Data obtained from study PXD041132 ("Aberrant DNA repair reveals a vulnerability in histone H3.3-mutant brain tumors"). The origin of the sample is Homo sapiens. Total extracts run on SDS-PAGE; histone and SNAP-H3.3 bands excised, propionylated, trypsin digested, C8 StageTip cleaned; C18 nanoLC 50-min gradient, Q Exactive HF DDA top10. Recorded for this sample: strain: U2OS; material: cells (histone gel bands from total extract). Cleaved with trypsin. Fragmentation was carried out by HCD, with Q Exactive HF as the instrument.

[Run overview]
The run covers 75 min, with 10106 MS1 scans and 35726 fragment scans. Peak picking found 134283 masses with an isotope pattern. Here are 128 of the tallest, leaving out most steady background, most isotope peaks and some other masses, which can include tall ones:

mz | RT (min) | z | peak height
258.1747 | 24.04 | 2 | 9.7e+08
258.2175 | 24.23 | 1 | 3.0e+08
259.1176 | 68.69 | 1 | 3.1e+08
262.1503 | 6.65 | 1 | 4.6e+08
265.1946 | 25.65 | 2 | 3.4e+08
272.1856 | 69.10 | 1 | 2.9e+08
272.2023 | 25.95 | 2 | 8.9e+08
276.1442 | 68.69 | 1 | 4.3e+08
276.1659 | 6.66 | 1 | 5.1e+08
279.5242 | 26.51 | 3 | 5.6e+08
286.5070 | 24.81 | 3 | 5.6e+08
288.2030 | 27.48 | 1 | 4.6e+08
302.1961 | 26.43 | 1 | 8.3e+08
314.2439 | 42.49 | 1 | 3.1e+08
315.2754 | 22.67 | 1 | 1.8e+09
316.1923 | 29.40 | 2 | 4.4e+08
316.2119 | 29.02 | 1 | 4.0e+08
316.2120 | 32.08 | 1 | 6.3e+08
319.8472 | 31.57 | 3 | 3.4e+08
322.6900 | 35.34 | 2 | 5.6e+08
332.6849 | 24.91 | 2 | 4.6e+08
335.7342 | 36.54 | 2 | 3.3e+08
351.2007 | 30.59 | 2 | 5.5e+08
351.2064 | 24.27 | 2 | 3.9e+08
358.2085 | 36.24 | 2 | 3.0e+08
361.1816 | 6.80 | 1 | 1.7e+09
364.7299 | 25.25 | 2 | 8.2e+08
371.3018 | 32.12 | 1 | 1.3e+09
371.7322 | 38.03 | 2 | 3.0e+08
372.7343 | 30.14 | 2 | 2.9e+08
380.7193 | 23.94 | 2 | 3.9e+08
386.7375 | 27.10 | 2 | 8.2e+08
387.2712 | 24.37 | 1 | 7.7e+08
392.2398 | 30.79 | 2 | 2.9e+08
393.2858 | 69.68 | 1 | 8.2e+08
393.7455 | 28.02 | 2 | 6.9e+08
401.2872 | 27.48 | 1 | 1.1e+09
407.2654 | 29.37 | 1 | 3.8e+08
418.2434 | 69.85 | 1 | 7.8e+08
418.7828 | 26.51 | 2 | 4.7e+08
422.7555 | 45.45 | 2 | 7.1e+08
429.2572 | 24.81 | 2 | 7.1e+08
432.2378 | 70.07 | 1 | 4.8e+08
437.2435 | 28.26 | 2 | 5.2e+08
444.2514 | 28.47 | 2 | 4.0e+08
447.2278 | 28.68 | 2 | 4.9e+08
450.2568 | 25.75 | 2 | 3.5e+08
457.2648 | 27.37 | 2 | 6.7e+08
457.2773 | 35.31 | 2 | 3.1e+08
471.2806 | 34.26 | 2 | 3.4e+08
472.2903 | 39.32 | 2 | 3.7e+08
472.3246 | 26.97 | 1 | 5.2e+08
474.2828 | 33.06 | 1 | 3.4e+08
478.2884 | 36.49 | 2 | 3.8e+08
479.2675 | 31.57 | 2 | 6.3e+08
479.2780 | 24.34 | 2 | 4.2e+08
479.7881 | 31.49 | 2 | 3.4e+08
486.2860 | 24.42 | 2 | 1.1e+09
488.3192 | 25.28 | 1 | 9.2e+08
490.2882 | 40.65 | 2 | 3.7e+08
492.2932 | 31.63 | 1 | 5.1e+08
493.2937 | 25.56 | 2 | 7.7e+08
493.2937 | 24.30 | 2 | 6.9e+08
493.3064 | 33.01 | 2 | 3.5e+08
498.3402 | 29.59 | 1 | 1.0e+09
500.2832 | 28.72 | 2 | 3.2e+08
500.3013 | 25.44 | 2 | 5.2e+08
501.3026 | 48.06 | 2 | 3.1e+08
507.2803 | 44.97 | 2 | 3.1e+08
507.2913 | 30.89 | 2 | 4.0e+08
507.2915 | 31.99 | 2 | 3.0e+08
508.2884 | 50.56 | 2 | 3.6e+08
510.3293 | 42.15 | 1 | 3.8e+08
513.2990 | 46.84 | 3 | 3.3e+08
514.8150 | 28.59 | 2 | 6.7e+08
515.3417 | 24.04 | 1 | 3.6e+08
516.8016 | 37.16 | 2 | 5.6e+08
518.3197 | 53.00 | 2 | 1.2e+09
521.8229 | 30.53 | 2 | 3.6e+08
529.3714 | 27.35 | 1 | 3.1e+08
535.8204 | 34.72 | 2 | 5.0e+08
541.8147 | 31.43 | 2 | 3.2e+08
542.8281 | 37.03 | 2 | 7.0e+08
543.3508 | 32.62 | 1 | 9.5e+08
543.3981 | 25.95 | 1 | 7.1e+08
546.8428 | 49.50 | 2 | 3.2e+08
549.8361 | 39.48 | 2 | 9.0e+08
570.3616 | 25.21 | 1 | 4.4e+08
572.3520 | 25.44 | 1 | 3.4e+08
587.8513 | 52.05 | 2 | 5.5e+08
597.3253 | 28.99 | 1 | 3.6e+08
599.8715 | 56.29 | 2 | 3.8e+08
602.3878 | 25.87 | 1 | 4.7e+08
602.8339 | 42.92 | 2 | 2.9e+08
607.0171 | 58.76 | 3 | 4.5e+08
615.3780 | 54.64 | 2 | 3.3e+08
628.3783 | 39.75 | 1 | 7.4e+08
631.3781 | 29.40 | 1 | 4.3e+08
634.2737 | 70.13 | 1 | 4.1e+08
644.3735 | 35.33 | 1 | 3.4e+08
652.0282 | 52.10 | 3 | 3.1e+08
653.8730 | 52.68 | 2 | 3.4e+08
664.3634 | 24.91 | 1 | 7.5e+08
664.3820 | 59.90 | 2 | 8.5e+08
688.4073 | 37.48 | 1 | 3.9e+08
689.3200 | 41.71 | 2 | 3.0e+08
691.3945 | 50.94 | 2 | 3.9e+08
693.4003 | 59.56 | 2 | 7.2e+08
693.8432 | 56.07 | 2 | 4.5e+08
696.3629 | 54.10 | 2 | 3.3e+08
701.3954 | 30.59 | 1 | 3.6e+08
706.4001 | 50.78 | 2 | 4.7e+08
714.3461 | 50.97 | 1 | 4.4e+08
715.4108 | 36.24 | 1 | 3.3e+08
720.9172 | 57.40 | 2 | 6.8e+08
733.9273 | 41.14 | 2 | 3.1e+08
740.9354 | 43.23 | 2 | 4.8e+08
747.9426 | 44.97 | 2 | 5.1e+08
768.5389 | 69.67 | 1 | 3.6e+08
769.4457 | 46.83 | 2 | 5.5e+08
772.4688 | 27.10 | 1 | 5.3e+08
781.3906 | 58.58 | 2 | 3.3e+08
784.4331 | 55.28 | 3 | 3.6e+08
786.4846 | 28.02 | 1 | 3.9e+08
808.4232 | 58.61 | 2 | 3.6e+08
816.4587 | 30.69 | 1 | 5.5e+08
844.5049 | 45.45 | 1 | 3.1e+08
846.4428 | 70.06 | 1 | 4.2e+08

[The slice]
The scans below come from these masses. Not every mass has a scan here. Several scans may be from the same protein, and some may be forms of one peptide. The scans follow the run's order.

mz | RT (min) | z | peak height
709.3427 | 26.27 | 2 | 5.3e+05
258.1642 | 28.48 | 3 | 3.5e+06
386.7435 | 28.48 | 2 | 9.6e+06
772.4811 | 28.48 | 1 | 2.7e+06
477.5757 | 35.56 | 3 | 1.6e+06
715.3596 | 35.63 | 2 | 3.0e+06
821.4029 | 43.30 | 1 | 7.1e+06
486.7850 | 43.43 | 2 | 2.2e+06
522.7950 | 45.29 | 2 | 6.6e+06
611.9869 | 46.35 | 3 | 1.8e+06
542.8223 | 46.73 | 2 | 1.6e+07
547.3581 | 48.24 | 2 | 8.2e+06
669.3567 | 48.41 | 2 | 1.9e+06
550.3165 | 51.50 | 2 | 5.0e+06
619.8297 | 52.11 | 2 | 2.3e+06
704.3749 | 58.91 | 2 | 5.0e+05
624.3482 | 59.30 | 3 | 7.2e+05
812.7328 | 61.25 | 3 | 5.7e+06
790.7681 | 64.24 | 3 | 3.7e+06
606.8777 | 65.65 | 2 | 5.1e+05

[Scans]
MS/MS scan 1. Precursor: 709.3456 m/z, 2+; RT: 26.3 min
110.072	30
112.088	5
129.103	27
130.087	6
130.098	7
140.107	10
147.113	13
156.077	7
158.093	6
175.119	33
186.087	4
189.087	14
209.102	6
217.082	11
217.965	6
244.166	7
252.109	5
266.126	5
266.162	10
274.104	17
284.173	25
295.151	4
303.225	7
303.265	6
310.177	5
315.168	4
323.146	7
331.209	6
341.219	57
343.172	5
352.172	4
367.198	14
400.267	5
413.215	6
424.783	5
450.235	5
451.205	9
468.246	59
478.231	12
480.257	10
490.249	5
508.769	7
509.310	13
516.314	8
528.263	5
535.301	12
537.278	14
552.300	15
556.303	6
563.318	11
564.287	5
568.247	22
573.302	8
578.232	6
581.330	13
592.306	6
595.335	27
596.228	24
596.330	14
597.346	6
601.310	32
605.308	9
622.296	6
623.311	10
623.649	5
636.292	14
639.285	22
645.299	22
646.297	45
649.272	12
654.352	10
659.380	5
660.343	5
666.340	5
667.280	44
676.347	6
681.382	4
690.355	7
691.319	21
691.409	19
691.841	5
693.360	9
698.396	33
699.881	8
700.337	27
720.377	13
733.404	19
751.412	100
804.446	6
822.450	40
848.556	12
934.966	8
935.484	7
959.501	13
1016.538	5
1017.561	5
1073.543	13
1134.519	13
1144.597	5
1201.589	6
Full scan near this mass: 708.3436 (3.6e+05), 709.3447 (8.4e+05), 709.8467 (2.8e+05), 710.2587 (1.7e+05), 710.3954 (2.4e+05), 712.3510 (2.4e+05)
Candidate sequences: {"SEGAGGHAPGK[Propionyl]EHK": "90%"}
Assigned peaks: y6 at 751.412; int PGK[Propionyl]E at 468.246; b8 at 667.280; y7 at 822.450; y12(2+) at 601.310; immonium H at 110.072; p-H2O(2+) at 700.337; y1-H2O at 129.103; y2 at 284.173; a8 at 639.285; y6-H2O at 733.404; b3 at 274.104; y10(2+) at 537.278; b13(2+) at 636.292; a2 at 189.087; y10 at 1073.543; y8 at 959.501; b12 at 1134.519; y1 at 147.113; b8-H2O at 649.272; b2 at 217.082; y2-H2O at 266.162; y8(2+) at 480.257; y5 at 654.352; int PGK[Propionyl]EH at 605.308; y9(2+) at 508.769; int AGGH at 323.146; b7-H2O at 578.232; y7-H2O at 804.446; y3 at 413.215; y12-H2O(2+) at 592.306; y1-NH3 at 130.087; y9 at 1016.538; int GHA at 266.126; y11-NH3(2+) at 564.287; y11 at 1144.597; int GGH at 252.109; int GAG at 186.087

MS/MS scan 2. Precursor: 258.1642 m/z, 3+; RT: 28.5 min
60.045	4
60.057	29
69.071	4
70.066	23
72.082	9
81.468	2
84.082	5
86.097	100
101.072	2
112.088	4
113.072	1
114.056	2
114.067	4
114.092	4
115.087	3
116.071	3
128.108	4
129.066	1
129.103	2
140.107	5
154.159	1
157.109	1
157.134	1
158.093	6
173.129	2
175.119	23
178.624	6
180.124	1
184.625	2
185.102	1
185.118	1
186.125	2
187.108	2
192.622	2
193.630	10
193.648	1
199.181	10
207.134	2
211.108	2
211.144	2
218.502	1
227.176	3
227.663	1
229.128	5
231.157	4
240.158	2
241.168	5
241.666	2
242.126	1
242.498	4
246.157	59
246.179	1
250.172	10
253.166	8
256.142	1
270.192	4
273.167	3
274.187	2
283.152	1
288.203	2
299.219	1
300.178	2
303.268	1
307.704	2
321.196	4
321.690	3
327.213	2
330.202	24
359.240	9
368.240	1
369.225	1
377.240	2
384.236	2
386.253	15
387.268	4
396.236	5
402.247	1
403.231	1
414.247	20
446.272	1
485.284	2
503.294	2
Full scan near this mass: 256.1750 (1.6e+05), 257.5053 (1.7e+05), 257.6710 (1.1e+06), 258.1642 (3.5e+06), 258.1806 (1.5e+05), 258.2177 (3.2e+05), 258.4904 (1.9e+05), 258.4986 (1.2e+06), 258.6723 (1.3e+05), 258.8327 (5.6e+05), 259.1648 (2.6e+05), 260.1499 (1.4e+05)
Candidate sequences: {"IRGSLAR": "99%"}
Assigned peaks: immonium L/I at 86.097; y2 at 246.157; y6(2+) at 330.202; y1 at 175.119; b4 at 414.247; a4 at 386.253; y3 at 359.240; b2-NH3 at 253.166; y1-NH3 at 158.093; b4-H2O at 396.236; y2-NH3 at 229.128; immonium R-NH3 at 112.088; b2 at 270.192; y6-H2O(2+) at 321.196; immonium S at 60.045; y6-NH3(2+) at 321.690; y5 at 503.294; b3 at 327.213; y5-H2O at 485.284; y1-H2O at 157.109; a3 at 299.219; y3(2+) at 180.124; y4 at 446.272

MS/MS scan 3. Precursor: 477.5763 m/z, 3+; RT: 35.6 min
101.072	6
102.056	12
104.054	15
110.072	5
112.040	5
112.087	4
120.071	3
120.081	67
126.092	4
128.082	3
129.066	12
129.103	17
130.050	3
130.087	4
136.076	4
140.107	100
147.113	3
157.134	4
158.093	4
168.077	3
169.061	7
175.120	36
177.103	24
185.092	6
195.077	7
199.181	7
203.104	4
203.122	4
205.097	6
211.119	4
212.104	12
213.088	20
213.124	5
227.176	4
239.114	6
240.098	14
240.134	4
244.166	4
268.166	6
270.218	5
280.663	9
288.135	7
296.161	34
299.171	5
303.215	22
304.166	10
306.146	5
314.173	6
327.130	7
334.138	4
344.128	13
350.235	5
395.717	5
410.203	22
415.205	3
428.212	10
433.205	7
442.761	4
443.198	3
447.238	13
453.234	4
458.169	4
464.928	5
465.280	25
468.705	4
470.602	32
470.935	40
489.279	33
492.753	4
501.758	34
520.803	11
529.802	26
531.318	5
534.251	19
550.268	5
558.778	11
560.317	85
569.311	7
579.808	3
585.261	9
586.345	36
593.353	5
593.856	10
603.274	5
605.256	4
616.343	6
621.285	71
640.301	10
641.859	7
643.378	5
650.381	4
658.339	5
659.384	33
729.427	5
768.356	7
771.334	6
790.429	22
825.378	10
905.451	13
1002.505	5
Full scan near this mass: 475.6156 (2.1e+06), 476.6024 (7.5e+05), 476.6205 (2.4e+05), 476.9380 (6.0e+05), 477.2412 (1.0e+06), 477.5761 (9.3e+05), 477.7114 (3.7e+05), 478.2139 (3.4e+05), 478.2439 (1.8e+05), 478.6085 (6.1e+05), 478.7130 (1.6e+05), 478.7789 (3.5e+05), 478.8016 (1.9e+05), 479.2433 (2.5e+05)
Candidate sequences: {"EK[Propionyl]NPDMVAGEKR at M+1": "90%"}
Assigned peaks: y5 at 560.317; y1 at 175.120; y9(2+) at 501.758; b2-H2O at 296.161; y6 at 659.384; y4 at 489.279; y2 at 303.215; b3-H2O at 410.203; y7 at 790.429; immonium M at 104.054; y8 at 905.451; int PDM at 344.128; a1 at 102.056; y10(2+) at 558.778; b3 at 428.212; b5 at 640.301; y5(2+) at 280.663; int NPD at 327.130; b6 at 771.334; b2 at 314.173; y10-NH3(2+) at 550.268; y7(2+) at 395.717; y9 at 1002.505; y8(2+) at 453.234; immonium R-NH3 at 112.087; int NPDM at 458.169; y1-NH3 at 158.093; y9-H2O(2+) at 492.753; int PDMV at 443.198

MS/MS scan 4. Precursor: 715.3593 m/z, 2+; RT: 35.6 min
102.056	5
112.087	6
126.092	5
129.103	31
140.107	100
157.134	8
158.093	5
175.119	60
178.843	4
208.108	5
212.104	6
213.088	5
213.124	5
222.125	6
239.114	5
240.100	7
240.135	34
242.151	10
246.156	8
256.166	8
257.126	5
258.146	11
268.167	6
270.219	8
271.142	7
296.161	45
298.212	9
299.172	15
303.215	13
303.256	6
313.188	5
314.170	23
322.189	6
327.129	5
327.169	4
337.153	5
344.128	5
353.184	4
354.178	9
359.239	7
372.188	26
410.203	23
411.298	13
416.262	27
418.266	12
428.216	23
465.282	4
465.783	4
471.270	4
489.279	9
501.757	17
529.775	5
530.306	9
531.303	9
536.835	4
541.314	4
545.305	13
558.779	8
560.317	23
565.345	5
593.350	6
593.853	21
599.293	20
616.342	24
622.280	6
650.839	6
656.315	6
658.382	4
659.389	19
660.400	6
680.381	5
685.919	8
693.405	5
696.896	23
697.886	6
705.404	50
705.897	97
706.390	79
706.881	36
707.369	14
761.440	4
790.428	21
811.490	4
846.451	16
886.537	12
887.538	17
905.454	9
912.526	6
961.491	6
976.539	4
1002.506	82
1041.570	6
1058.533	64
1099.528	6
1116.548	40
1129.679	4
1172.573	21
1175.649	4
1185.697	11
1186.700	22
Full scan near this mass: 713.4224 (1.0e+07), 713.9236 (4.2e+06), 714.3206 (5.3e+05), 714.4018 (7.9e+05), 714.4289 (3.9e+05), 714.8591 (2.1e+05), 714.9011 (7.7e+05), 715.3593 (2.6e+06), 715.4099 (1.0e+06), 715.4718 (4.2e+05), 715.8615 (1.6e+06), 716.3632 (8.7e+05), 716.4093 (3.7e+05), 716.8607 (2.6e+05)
Candidate sequences: {"EK[Propionyl]NPDMVAGEKR": "90%"}
Assigned peaks: y9 at 1002.506; y1 at 175.119; b2-H2O at 296.161; y10 at 1116.548; b2 at 314.170; y5 at 560.317; b3-H2O at 410.203; b3 at 428.216; y7 at 790.428; y6 at 659.389; y9(2+) at 501.757; y2 at 303.215; y8 at 905.454; y4 at 489.279; y10(2+) at 558.779; y10-NH3 at 1099.528; y11(2+) at 650.839; immonium R-NH3 at 112.087; b5-H2O at 622.280; a1 at 102.056; int PDM at 344.128; y1-NH3 at 158.093; int NPD at 327.129; y4-H2O at 471.270

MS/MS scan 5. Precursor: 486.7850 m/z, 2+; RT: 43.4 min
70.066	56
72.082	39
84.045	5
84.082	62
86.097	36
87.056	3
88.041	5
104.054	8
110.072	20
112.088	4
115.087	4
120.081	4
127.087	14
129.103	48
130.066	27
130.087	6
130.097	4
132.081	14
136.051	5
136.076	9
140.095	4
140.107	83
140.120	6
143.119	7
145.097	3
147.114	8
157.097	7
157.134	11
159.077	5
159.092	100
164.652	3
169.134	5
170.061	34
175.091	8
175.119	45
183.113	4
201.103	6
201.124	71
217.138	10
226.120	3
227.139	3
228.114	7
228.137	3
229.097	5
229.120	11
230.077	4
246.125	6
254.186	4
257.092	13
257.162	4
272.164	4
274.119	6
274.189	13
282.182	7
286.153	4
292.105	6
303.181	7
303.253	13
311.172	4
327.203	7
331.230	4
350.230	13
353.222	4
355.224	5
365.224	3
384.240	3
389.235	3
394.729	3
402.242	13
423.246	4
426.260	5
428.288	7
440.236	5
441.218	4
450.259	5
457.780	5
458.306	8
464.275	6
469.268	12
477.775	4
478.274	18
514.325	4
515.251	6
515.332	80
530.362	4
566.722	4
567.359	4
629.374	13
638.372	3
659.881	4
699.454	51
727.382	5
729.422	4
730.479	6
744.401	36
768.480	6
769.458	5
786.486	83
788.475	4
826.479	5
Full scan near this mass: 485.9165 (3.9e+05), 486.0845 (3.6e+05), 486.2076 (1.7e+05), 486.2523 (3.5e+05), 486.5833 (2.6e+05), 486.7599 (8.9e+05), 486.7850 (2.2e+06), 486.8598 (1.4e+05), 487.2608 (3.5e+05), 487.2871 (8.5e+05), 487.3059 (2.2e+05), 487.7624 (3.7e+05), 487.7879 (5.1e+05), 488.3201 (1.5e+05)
Candidate sequences: {"WSK[Propionyl]GK[Propionyl]VR": "90%"}
Assigned peaks: immonium W at 159.092; y6 at 786.486; y4 at 515.332; y5 at 699.454; y1 at 175.119; immonium V at 72.082; p-NH3(2+) at 478.274; y5(2+) at 350.230; y2 at 274.189; y3 at 458.306; a2 at 246.125; y6-H2O at 768.480; b2 at 274.119; b3-H2O at 440.236; y6-NH3 at 769.458; b3-NH3 at 441.218; y2-NH3 at 257.162; immonium R-NH3 at 112.088

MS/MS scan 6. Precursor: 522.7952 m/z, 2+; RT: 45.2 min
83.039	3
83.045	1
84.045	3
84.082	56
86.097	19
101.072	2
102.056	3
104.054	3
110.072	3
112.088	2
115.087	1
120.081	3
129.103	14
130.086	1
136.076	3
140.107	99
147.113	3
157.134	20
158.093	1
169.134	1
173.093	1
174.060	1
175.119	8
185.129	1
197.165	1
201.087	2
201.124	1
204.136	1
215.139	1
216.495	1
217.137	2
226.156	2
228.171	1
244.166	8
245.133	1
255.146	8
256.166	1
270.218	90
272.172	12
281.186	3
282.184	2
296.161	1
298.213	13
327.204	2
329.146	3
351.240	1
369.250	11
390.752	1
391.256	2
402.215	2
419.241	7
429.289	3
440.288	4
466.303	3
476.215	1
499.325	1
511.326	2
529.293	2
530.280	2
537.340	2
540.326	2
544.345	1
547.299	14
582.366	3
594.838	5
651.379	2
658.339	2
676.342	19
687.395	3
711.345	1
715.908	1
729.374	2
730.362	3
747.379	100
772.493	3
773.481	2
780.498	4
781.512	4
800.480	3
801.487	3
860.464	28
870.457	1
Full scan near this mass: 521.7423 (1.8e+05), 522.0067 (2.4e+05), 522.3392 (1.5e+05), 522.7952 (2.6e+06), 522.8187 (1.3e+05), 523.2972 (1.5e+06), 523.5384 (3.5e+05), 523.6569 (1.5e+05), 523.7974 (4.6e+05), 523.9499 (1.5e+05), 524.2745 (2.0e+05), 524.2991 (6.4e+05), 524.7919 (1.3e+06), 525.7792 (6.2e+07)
Candidate sequences: {"K[Propionyl]LAEQFPR": "85%", "another sequence or form": "15%"}
Assigned peaks: y6 at 747.379; a2 at 270.218; y7 at 860.464; a1 at 157.134; y5 at 676.342; immonium L/I at 86.097; y4 at 547.299; b2 at 298.213; y2 at 272.172; b3 at 369.250; y2-NH3 at 255.146; y1 at 175.119; y3 at 419.241; b2-NH3 at 281.186; immonium E at 102.056; immonium F at 120.081; int AEQ at 329.146; immonium E-H2O at 84.045; y6-H2O at 729.374; immonium Q at 101.072; immonium R-NH3 at 112.088; y3-NH3 at 402.215; int AE at 201.087; int LA at 185.129; int AEQF at 476.215; y1-NH3 at 158.093; b3-H2O at 351.240; int AE-CO at 173.093

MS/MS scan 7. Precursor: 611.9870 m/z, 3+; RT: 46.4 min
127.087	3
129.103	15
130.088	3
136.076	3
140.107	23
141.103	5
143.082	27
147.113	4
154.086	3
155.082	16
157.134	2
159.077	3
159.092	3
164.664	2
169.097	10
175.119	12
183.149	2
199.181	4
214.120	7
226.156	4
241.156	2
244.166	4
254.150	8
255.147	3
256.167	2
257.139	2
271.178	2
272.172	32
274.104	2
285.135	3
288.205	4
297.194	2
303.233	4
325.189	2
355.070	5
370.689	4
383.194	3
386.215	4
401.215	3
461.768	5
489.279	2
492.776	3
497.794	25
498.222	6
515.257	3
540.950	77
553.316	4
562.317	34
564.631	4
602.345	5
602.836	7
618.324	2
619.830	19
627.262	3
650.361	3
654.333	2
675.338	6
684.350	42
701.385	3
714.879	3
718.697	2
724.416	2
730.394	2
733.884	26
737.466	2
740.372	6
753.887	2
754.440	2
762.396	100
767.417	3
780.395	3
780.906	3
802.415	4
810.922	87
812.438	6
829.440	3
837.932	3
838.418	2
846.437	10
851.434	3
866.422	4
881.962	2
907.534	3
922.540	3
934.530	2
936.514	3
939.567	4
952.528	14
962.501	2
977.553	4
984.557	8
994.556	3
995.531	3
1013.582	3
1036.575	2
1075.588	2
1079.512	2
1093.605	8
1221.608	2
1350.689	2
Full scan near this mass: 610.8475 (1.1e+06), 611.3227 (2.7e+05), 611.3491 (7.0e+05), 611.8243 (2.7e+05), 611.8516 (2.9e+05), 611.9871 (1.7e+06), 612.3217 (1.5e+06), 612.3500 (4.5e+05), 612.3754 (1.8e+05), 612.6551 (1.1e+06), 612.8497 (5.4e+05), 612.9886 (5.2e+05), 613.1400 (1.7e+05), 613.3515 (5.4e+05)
Candidate sequences: {"AAAPGVEDEPLLRENPR": "99%"}
Assigned peaks: y13(2+) at 762.396; y14(2+) at 810.922; y14(3+) at 540.950; y11(2+) at 684.350; y9(2+) at 562.317; y2 at 272.172; b2 at 143.082; y12(2+) at 733.884; y8(2+) at 497.794; y10(2+) at 619.830; int PG at 155.082; y1 at 175.119; int AP at 169.097; y15(2+) at 846.437; int PGV at 254.150; b3 at 214.120; y11-H2O(2+) at 675.338; int PGVED at 498.222; int AP-CO at 141.103; y8-NH3 at 977.553; y14-NH3(2+) at 802.415; y3 at 386.215; y15(3+) at 564.631; y9-H2O(2+) at 553.316; int PGVE at 383.194; y6-NH3 at 767.417; y15-NH3(2+) at 837.932; int PG-CO at 127.087; y2-NH3 at 255.147; y4 at 515.257; int PGVEDE at 627.262; y13-NH3(2+) at 753.887; y16(2+) at 881.962; int APGV at 325.189; y8-NH3(2+) at 489.279; y5-NH3 at 654.333

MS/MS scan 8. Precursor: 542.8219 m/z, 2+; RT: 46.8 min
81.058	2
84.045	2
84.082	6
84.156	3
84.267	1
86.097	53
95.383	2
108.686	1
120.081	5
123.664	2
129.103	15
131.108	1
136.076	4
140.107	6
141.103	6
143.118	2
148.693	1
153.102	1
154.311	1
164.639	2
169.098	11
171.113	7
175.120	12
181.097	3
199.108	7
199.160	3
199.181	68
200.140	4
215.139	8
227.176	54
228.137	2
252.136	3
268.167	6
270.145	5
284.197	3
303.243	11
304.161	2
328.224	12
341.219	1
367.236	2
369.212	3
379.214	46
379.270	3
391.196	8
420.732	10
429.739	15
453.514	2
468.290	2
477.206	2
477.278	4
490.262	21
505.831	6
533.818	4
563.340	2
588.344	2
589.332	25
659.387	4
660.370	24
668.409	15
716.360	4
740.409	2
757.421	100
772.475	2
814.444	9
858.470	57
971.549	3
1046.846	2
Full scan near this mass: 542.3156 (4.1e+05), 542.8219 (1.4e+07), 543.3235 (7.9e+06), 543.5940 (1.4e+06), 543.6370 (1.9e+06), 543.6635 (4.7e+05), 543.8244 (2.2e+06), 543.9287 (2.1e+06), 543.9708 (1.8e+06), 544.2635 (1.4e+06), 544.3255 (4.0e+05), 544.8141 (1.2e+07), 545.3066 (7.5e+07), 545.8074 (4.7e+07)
Candidate sequences: {"LITPAVVSER": "99%"}
Assigned peaks: y7 at 757.421; a2 at 199.181; y8 at 858.470; b2 at 227.176; immonium L/I at 86.097; y7(2+) at 379.214; y5 at 589.332; y6 at 660.370; y4 at 490.262; y8(2+) at 429.739; y1 at 175.120; b3 at 328.224; int PA at 169.098; y8-H2O(2+) at 420.732; int IT at 215.139; y3 at 391.196; int TP at 199.108; int AV at 171.113; int PAV at 268.167; int PA-CO at 141.103; int TPA at 270.145; y9-H2O(2+) at 477.278; p-H2O(2+) at 533.818; int TPA-H2O at 252.136; int TPAV at 369.212; int TP-H2O at 181.097; y9 at 971.549; int PAVV at 367.236; y2 at 304.161; immonium E-H2O at 84.045; int AV-CO at 143.118

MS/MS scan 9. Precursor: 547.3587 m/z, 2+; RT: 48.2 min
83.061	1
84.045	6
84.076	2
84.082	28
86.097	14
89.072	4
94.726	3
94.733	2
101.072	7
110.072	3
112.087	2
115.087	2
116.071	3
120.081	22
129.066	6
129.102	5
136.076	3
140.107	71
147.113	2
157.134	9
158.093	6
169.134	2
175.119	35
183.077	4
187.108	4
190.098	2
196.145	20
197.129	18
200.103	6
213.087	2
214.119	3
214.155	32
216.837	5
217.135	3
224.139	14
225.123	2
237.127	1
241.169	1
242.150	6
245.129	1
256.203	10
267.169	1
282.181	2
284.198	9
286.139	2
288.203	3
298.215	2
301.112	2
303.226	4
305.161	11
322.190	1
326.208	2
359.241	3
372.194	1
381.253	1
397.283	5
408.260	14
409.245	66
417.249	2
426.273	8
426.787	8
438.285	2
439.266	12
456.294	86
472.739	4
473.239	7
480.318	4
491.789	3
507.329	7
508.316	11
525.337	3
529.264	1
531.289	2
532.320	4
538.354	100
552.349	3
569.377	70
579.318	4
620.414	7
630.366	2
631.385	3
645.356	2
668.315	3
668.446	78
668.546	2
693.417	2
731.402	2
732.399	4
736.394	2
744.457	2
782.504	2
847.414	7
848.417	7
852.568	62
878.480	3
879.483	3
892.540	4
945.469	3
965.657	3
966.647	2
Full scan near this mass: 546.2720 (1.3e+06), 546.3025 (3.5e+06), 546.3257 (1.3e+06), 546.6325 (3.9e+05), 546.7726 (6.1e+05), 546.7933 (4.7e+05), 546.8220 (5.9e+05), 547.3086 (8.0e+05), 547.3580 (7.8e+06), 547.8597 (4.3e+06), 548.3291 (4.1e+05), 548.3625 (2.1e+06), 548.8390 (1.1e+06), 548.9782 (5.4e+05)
Candidate sequences: {"QIK[Propionyl]VIPK[Propionyl]R": "90%"}
Assigned peaks: p-H2O(2+) at 538.354; y3 at 456.294; y5 at 668.446; y4 at 569.377; b3-NH3 at 409.245; y6 at 852.568; y1 at 175.119; a2 at 214.155; b3-H2O at 408.260; immonium L/I at 86.097; b2-H2O at 224.139; y3-NH3 at 439.266; b4-NH3 at 508.316; int K[Propionyl]V-CO at 256.203; int K[Propionyl]V at 284.198; b3 at 426.273; y6(2+) at 426.787; b5-H2O at 620.414; a1 at 101.072; b4-H2O at 507.329; y1-NH3 at 158.093; immonium Q-NH3 at 84.045; b2 at 242.150; int IK[Propionyl]V at 397.283; y7 at 965.657; y2 at 359.241; b4 at 525.337; y4-NH3 at 552.349; y3-H2O at 438.285; int PK[Propionyl] at 282.181; int IK[Propionyl] at 298.215; immonium R-NH3 at 112.087; b2-NH3 at 225.123

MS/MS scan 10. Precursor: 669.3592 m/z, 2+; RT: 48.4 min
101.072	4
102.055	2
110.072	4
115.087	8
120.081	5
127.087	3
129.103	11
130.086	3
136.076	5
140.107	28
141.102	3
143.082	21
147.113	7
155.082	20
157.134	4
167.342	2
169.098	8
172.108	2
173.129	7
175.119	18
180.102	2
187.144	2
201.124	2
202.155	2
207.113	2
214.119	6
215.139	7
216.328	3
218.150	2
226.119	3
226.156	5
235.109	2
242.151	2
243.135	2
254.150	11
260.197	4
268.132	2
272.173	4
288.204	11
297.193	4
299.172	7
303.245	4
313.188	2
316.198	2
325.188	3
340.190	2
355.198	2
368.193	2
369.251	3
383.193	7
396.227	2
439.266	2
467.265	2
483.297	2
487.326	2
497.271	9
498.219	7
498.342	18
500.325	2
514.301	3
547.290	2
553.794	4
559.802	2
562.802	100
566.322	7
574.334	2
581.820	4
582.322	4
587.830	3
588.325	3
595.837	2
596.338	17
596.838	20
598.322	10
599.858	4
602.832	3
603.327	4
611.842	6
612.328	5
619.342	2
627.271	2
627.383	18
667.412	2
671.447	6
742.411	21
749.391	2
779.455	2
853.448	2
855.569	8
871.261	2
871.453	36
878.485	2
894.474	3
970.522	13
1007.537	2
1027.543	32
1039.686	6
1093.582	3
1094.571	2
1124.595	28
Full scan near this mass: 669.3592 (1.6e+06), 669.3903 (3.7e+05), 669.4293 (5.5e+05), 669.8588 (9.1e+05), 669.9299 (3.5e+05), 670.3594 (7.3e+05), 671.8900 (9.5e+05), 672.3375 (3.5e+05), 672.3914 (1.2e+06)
Against scan 7, the neutral mass is about 496.24 Da lighter. The peaks in common include scan 7's b2, b3 and y1. Moved by the same mass, divided by the ion's charge: that scan's y14(2+) to 562.802 (y10(2+) here), y15(2+) to 598.322 (y11(2+) here).
Candidate sequences: {"AAAPGVEDEPLLR": "99%"}
Assigned peaks: y10(2+) at 562.802; y7 at 871.453; y9 at 1027.543; y10 at 1124.595; b2 at 143.082; y6 at 742.411; int PG at 155.082; y5 at 627.383; y1 at 175.119; y4 at 498.342; y8 at 970.522; int PGV at 254.150; y2 at 288.204; y11(2+) at 598.322; int AP at 169.098; a2 at 115.087; int PGVE at 383.193; int PGVED at 498.219; b3 at 214.119; y10-H2O(2+) at 553.794; int APGV at 325.188; int APG at 226.119; int AP-CO at 141.102; int PG-CO at 127.087; y7-H2O at 853.448; int EPL at 340.190; immonium E at 102.055; b5 at 368.193; b6 at 467.265; a6 at 439.266

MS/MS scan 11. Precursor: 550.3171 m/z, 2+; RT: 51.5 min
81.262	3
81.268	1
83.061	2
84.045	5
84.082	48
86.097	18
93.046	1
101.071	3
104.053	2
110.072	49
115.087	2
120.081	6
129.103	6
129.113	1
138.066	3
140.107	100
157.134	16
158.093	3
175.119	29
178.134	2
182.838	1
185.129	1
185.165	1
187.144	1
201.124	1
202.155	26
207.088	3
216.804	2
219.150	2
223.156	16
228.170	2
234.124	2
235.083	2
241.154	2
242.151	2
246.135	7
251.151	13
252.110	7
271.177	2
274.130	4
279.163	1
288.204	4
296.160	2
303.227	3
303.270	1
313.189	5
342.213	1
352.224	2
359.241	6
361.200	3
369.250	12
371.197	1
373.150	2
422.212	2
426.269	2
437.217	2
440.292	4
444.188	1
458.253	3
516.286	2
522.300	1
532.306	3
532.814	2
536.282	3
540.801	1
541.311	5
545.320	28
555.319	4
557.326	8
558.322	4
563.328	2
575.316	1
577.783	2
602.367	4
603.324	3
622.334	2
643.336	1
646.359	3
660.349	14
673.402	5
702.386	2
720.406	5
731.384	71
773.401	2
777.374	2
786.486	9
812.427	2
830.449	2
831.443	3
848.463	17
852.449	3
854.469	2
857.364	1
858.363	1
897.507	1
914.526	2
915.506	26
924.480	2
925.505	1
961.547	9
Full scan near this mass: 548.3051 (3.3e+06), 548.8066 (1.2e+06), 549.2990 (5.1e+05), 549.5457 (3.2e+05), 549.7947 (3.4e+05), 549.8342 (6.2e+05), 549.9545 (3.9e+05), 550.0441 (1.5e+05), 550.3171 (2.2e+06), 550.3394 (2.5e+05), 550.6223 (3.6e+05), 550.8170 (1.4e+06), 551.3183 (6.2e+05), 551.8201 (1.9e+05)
Candidate sequences: {"K[Propionyl]K[Propionyl]ADWALR": "85%", "another sequence or form": "15%"}
Assigned peaks: y6 at 731.384; y1 at 175.119; y4 at 545.320; y7 at 915.506; immonium L/I at 86.097; a1 at 157.134; y5 at 660.349; b2 at 369.250; y3 at 359.241; p-H2O(2+) at 541.311; b3 at 440.292; b4 at 555.319; y2 at 288.204; y1-NH3 at 158.093; y7(2+) at 458.253; b2-NH3 at 352.224; y2-NH3 at 271.177; int ADW at 373.150; b6 at 812.427; int ADWA at 444.188; y7-H2O at 897.507; b7 at 925.505; b5(2+) at 371.197; y3-NH3 at 342.213; immonium R at 129.113

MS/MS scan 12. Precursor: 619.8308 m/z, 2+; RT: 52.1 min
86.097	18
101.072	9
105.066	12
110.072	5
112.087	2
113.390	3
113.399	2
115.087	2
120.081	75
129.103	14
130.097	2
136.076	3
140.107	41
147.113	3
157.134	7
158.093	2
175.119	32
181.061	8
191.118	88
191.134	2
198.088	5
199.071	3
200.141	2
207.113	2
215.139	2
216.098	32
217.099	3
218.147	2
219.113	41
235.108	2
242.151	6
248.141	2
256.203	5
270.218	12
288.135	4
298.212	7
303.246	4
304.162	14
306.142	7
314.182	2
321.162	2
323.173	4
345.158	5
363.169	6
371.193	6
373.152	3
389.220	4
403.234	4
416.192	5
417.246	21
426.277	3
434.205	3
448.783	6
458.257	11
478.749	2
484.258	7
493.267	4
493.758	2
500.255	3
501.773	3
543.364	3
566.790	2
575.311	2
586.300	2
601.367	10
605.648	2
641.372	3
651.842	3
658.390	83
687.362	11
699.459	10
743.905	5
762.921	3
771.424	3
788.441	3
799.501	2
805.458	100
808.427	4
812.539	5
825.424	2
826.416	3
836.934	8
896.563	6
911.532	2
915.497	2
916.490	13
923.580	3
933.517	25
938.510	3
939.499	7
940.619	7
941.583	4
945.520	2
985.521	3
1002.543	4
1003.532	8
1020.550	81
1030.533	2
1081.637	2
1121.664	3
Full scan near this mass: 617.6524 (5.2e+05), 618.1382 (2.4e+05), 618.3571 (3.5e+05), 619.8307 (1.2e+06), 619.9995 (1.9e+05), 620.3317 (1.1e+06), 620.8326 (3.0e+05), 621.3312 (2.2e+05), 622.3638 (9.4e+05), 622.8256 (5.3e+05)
Candidate sequences: {"AFSQFGK[Propionyl]LER": "90%"}
Assigned peaks: y6 at 805.458; a2 at 191.118; y5 at 658.390; y8 at 1020.550; immonium F at 120.081; b2 at 219.113; int SQ at 216.098; y1 at 175.119; y7 at 933.517; y3 at 417.246; immonium L/I at 86.097; y2 at 304.162; y7-NH3 at 916.490; int K[Propionyl]L-CO at 270.218; y7-H2O(2+) at 458.257; y4 at 601.367; immonium Q at 101.072; y8-NH3 at 1003.532; int K[Propionyl]L at 298.212; b3 at 306.142; int GK[Propionyl] at 242.151; int FSQ at 363.169; b4-H2O at 416.192; int FSQ-H2O at 345.158; int SQ-H2O at 198.088; y8-H2O at 1002.543; b3-H2O at 288.135; int FGK[Propionyl] at 389.220; y6(2+) at 403.234; b4 at 434.205; y8-H2O(2+) at 501.773; int FS-H2O at 217.099; int FS-CO at 207.113; int FS at 235.108; y9-H2O(2+) at 575.311; immonium R-NH3 at 112.087; y1-NH3 at 158.093

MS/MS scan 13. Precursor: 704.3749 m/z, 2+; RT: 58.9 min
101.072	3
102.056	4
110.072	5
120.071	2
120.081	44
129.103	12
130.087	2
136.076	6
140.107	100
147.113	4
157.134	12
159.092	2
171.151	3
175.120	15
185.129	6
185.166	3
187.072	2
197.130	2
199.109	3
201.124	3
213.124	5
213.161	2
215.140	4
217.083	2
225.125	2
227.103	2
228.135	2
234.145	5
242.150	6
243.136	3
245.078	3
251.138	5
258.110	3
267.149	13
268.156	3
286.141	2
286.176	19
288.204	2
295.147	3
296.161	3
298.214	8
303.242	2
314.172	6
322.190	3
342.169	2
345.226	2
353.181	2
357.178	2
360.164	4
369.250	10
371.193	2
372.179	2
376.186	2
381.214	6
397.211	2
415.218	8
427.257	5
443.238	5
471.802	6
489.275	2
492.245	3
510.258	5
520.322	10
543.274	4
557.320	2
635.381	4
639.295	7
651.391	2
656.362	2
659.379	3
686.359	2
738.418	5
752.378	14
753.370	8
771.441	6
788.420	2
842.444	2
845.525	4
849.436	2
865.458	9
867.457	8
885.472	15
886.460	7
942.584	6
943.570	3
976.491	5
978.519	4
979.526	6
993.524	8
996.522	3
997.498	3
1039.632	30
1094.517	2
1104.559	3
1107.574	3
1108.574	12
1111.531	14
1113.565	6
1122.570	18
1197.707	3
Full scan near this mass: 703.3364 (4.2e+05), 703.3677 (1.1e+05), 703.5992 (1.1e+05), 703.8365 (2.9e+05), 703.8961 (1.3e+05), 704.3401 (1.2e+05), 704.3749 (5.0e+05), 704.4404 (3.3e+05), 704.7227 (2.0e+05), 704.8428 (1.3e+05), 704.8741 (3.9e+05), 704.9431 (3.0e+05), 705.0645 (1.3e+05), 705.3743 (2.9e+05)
Candidate sequences: {"TK[Propionyl]EQILEEFSK": "90%"}
Assigned peaks: immonium F at 120.081; b2 at 286.176; y9 at 1122.570; y6 at 752.378; y1-H2O at 129.103; y7 at 865.458; b3 at 415.218; y8 at 993.524; y5 at 639.295; y3 at 381.214; y2 at 234.145; y8-NH3 at 976.491; y4 at 510.258; b4 at 543.274; y1 at 147.113; immonium E at 102.056; y9-H2O at 1104.559; immonium Q at 101.072; y4-H2O at 492.245; b5 at 656.362; y1-NH3 at 130.087; int EQI at 371.193; int EQI-H2O at 353.181; int LEE at 372.179; b3-H2O at 397.211

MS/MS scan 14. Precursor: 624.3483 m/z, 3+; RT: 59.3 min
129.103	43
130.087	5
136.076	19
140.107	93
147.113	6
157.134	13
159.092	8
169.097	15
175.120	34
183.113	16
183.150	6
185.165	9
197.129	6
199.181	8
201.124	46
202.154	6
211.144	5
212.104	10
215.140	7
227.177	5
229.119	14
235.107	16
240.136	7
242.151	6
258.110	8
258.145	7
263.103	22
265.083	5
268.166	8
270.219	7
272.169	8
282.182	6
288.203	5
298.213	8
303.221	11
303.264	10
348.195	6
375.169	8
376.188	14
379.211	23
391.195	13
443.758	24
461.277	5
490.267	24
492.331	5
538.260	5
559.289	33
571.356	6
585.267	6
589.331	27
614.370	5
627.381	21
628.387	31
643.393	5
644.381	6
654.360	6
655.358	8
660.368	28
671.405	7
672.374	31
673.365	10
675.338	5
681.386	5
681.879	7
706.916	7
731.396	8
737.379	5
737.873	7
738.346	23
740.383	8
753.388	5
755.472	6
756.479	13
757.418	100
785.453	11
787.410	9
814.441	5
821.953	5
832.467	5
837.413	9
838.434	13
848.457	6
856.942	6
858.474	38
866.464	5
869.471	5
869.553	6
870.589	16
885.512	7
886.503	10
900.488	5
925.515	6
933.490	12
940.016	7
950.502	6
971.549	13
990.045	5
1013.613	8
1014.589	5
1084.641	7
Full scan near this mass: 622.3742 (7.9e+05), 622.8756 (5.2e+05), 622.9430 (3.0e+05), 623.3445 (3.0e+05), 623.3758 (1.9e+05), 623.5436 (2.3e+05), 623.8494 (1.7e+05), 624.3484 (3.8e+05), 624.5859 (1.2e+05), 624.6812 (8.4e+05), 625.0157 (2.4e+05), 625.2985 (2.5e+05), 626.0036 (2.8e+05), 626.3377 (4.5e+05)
Against scan 8, this peptide measures about 786.39 Da heavier. Recurring here: scan 8's y3, y4, y5, y6, y7, y7(2+), y8 and y9.
Candidate sequences: {"EVPNYK[Propionyl]LITPAVVSER": "90%"}
Assigned peaks: y7 at 757.418; a2 at 201.124; y8 at 858.474; y1 at 175.120; int PNYK[Propionyl] at 559.289; int PNYK[Propionyl]L at 672.374; y6 at 660.368; y5 at 589.331; y4 at 490.267; y7(2+) at 379.211; immonium Y at 136.076; b2 at 229.119; y9 at 971.549; y3 at 391.195; int PNYK[Propionyl]LI at 785.453; b6 at 787.410; y7-NH3 at 740.383; int PAV at 268.166; int PNY at 375.169; y10 at 1084.641; b5-H2O at 585.267; b7 at 900.488; int YK[Propionyl]L at 461.277; y14(2+) at 821.953

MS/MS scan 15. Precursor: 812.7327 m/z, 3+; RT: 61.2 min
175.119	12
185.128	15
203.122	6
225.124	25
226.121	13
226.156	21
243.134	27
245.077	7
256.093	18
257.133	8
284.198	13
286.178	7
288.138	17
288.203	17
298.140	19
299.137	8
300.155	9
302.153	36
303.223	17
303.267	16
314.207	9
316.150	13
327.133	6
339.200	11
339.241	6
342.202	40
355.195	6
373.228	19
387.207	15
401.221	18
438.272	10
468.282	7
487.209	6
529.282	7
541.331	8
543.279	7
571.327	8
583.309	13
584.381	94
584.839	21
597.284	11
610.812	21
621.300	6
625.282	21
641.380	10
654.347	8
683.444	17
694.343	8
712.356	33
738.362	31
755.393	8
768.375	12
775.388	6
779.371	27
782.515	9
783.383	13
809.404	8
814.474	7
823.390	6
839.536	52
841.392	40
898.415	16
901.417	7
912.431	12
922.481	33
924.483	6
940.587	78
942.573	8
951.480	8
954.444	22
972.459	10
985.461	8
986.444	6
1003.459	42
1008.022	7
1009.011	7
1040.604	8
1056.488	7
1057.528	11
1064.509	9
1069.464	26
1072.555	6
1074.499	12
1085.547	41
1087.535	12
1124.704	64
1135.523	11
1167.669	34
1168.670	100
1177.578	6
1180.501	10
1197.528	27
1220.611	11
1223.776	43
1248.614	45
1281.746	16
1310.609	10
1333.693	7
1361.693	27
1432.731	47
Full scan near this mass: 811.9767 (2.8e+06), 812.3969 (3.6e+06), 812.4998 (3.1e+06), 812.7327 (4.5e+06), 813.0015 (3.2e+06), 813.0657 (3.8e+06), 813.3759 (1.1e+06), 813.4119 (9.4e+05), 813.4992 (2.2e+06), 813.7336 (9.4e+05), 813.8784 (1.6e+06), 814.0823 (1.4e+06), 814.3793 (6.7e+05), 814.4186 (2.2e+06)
Candidate sequences: {"IADMGHLK[Propionyl]YYLAPKIEDEEGS at M+1": "90%"}
Assigned peaks: b12 at 1432.731; b10 at 1248.614; y9 at 1003.459; b9 at 1085.547; b8 at 922.481; b7 at 738.362; b11 at 1361.693; b6 at 625.282; b2 at 185.128; y10 at 1074.499; a10 at 1220.611; a6 at 597.284; b3 at 300.155; y9-H2O at 985.461; b9(2+) at 543.279; a11 at 1333.693; b17(2+) at 1008.022; y10-H2O at 1056.488; b18(2+) at 1072.555; y9-NH3 at 986.444

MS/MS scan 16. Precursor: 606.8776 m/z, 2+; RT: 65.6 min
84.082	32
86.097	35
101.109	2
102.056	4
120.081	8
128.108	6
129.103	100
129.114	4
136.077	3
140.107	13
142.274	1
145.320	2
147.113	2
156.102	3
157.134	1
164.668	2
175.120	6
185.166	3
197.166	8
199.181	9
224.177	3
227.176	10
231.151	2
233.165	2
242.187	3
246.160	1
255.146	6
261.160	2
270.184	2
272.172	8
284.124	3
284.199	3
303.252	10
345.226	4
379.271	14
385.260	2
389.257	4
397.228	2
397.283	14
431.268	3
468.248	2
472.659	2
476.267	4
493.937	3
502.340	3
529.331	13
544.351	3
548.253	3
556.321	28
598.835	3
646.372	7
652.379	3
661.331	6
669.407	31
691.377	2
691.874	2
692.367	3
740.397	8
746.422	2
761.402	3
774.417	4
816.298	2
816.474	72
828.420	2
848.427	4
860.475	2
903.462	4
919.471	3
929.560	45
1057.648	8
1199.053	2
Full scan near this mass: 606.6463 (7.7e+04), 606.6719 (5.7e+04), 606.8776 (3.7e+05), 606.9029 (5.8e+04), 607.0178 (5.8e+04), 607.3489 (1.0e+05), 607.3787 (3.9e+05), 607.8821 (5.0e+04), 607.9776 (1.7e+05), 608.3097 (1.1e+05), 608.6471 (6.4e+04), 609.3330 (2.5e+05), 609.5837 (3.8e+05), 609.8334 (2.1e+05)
Candidate sequences: not identified

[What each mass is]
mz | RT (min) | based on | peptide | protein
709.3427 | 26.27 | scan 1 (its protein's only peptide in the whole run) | SEGAGGHAPGK[Propionyl]EHK | PRKAB2 (rests on one peptide)
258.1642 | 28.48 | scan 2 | IRGSLAR | RPS25
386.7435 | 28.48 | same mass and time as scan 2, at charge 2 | IRGSLAR | RPS25
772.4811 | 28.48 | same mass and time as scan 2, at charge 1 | IRGSLAR | RPS25
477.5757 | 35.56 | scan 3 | EK[Propionyl]NPDMVAGEKR at M+1 | EIF2S2
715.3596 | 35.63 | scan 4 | EK[Propionyl]NPDMVAGEKR | EIF2S2
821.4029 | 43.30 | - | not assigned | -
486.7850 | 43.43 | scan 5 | WSK[Propionyl]GK[Propionyl]VR | RPS25
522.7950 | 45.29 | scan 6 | K[Propionyl]LAEQFPR | BTF3L4
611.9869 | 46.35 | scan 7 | AAAPGVEDEPLLRENPR | RRM2
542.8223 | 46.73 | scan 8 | LITPAVVSER | RPS25
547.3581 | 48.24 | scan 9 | QIK[Propionyl]VIPK[Propionyl]R | PABPN1 (or a close relative)
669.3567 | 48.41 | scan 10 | AAAPGVEDEPLLR | RRM2
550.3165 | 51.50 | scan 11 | K[Propionyl]K[Propionyl]ADWALR | RRM2 (or a close relative)
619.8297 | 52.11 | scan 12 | AFSQFGK[Propionyl]LER | SYNCRIP
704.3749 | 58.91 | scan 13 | TK[Propionyl]EQILEEFSK | SYNCRIP
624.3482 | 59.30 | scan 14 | EVPNYK[Propionyl]LITPAVVSER | RPS25
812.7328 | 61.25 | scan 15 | IADMGHLK[Propionyl]YYLAPKIEDEEGS at M+1 | PCNA
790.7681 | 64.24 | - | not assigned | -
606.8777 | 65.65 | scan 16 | not assigned | -

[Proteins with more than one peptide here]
- Scans 2, 5, 8 and 14: 4 peptides of Small ribosomal subunit protein eS25 (RPS25, P62851). These scans cover residues 35-41, 61-76 and 79-85 of its 125 residues.
- Scans 7, 10 and 11: 3 peptides of Ribonucleoside-diphosphate reductase subunit M2 (RRM2, P31350). These scans cover residues 62-78 and 205-212 of its 389 residues. 1 of the peptides could also come from a close relative.
- Scans 12 and 13: 2 peptides of Heterogeneous nuclear ribonucleoprotein Q (SYNCRIP, O60506). These scans cover residues 255-265 and 357-366 of its 623 residues.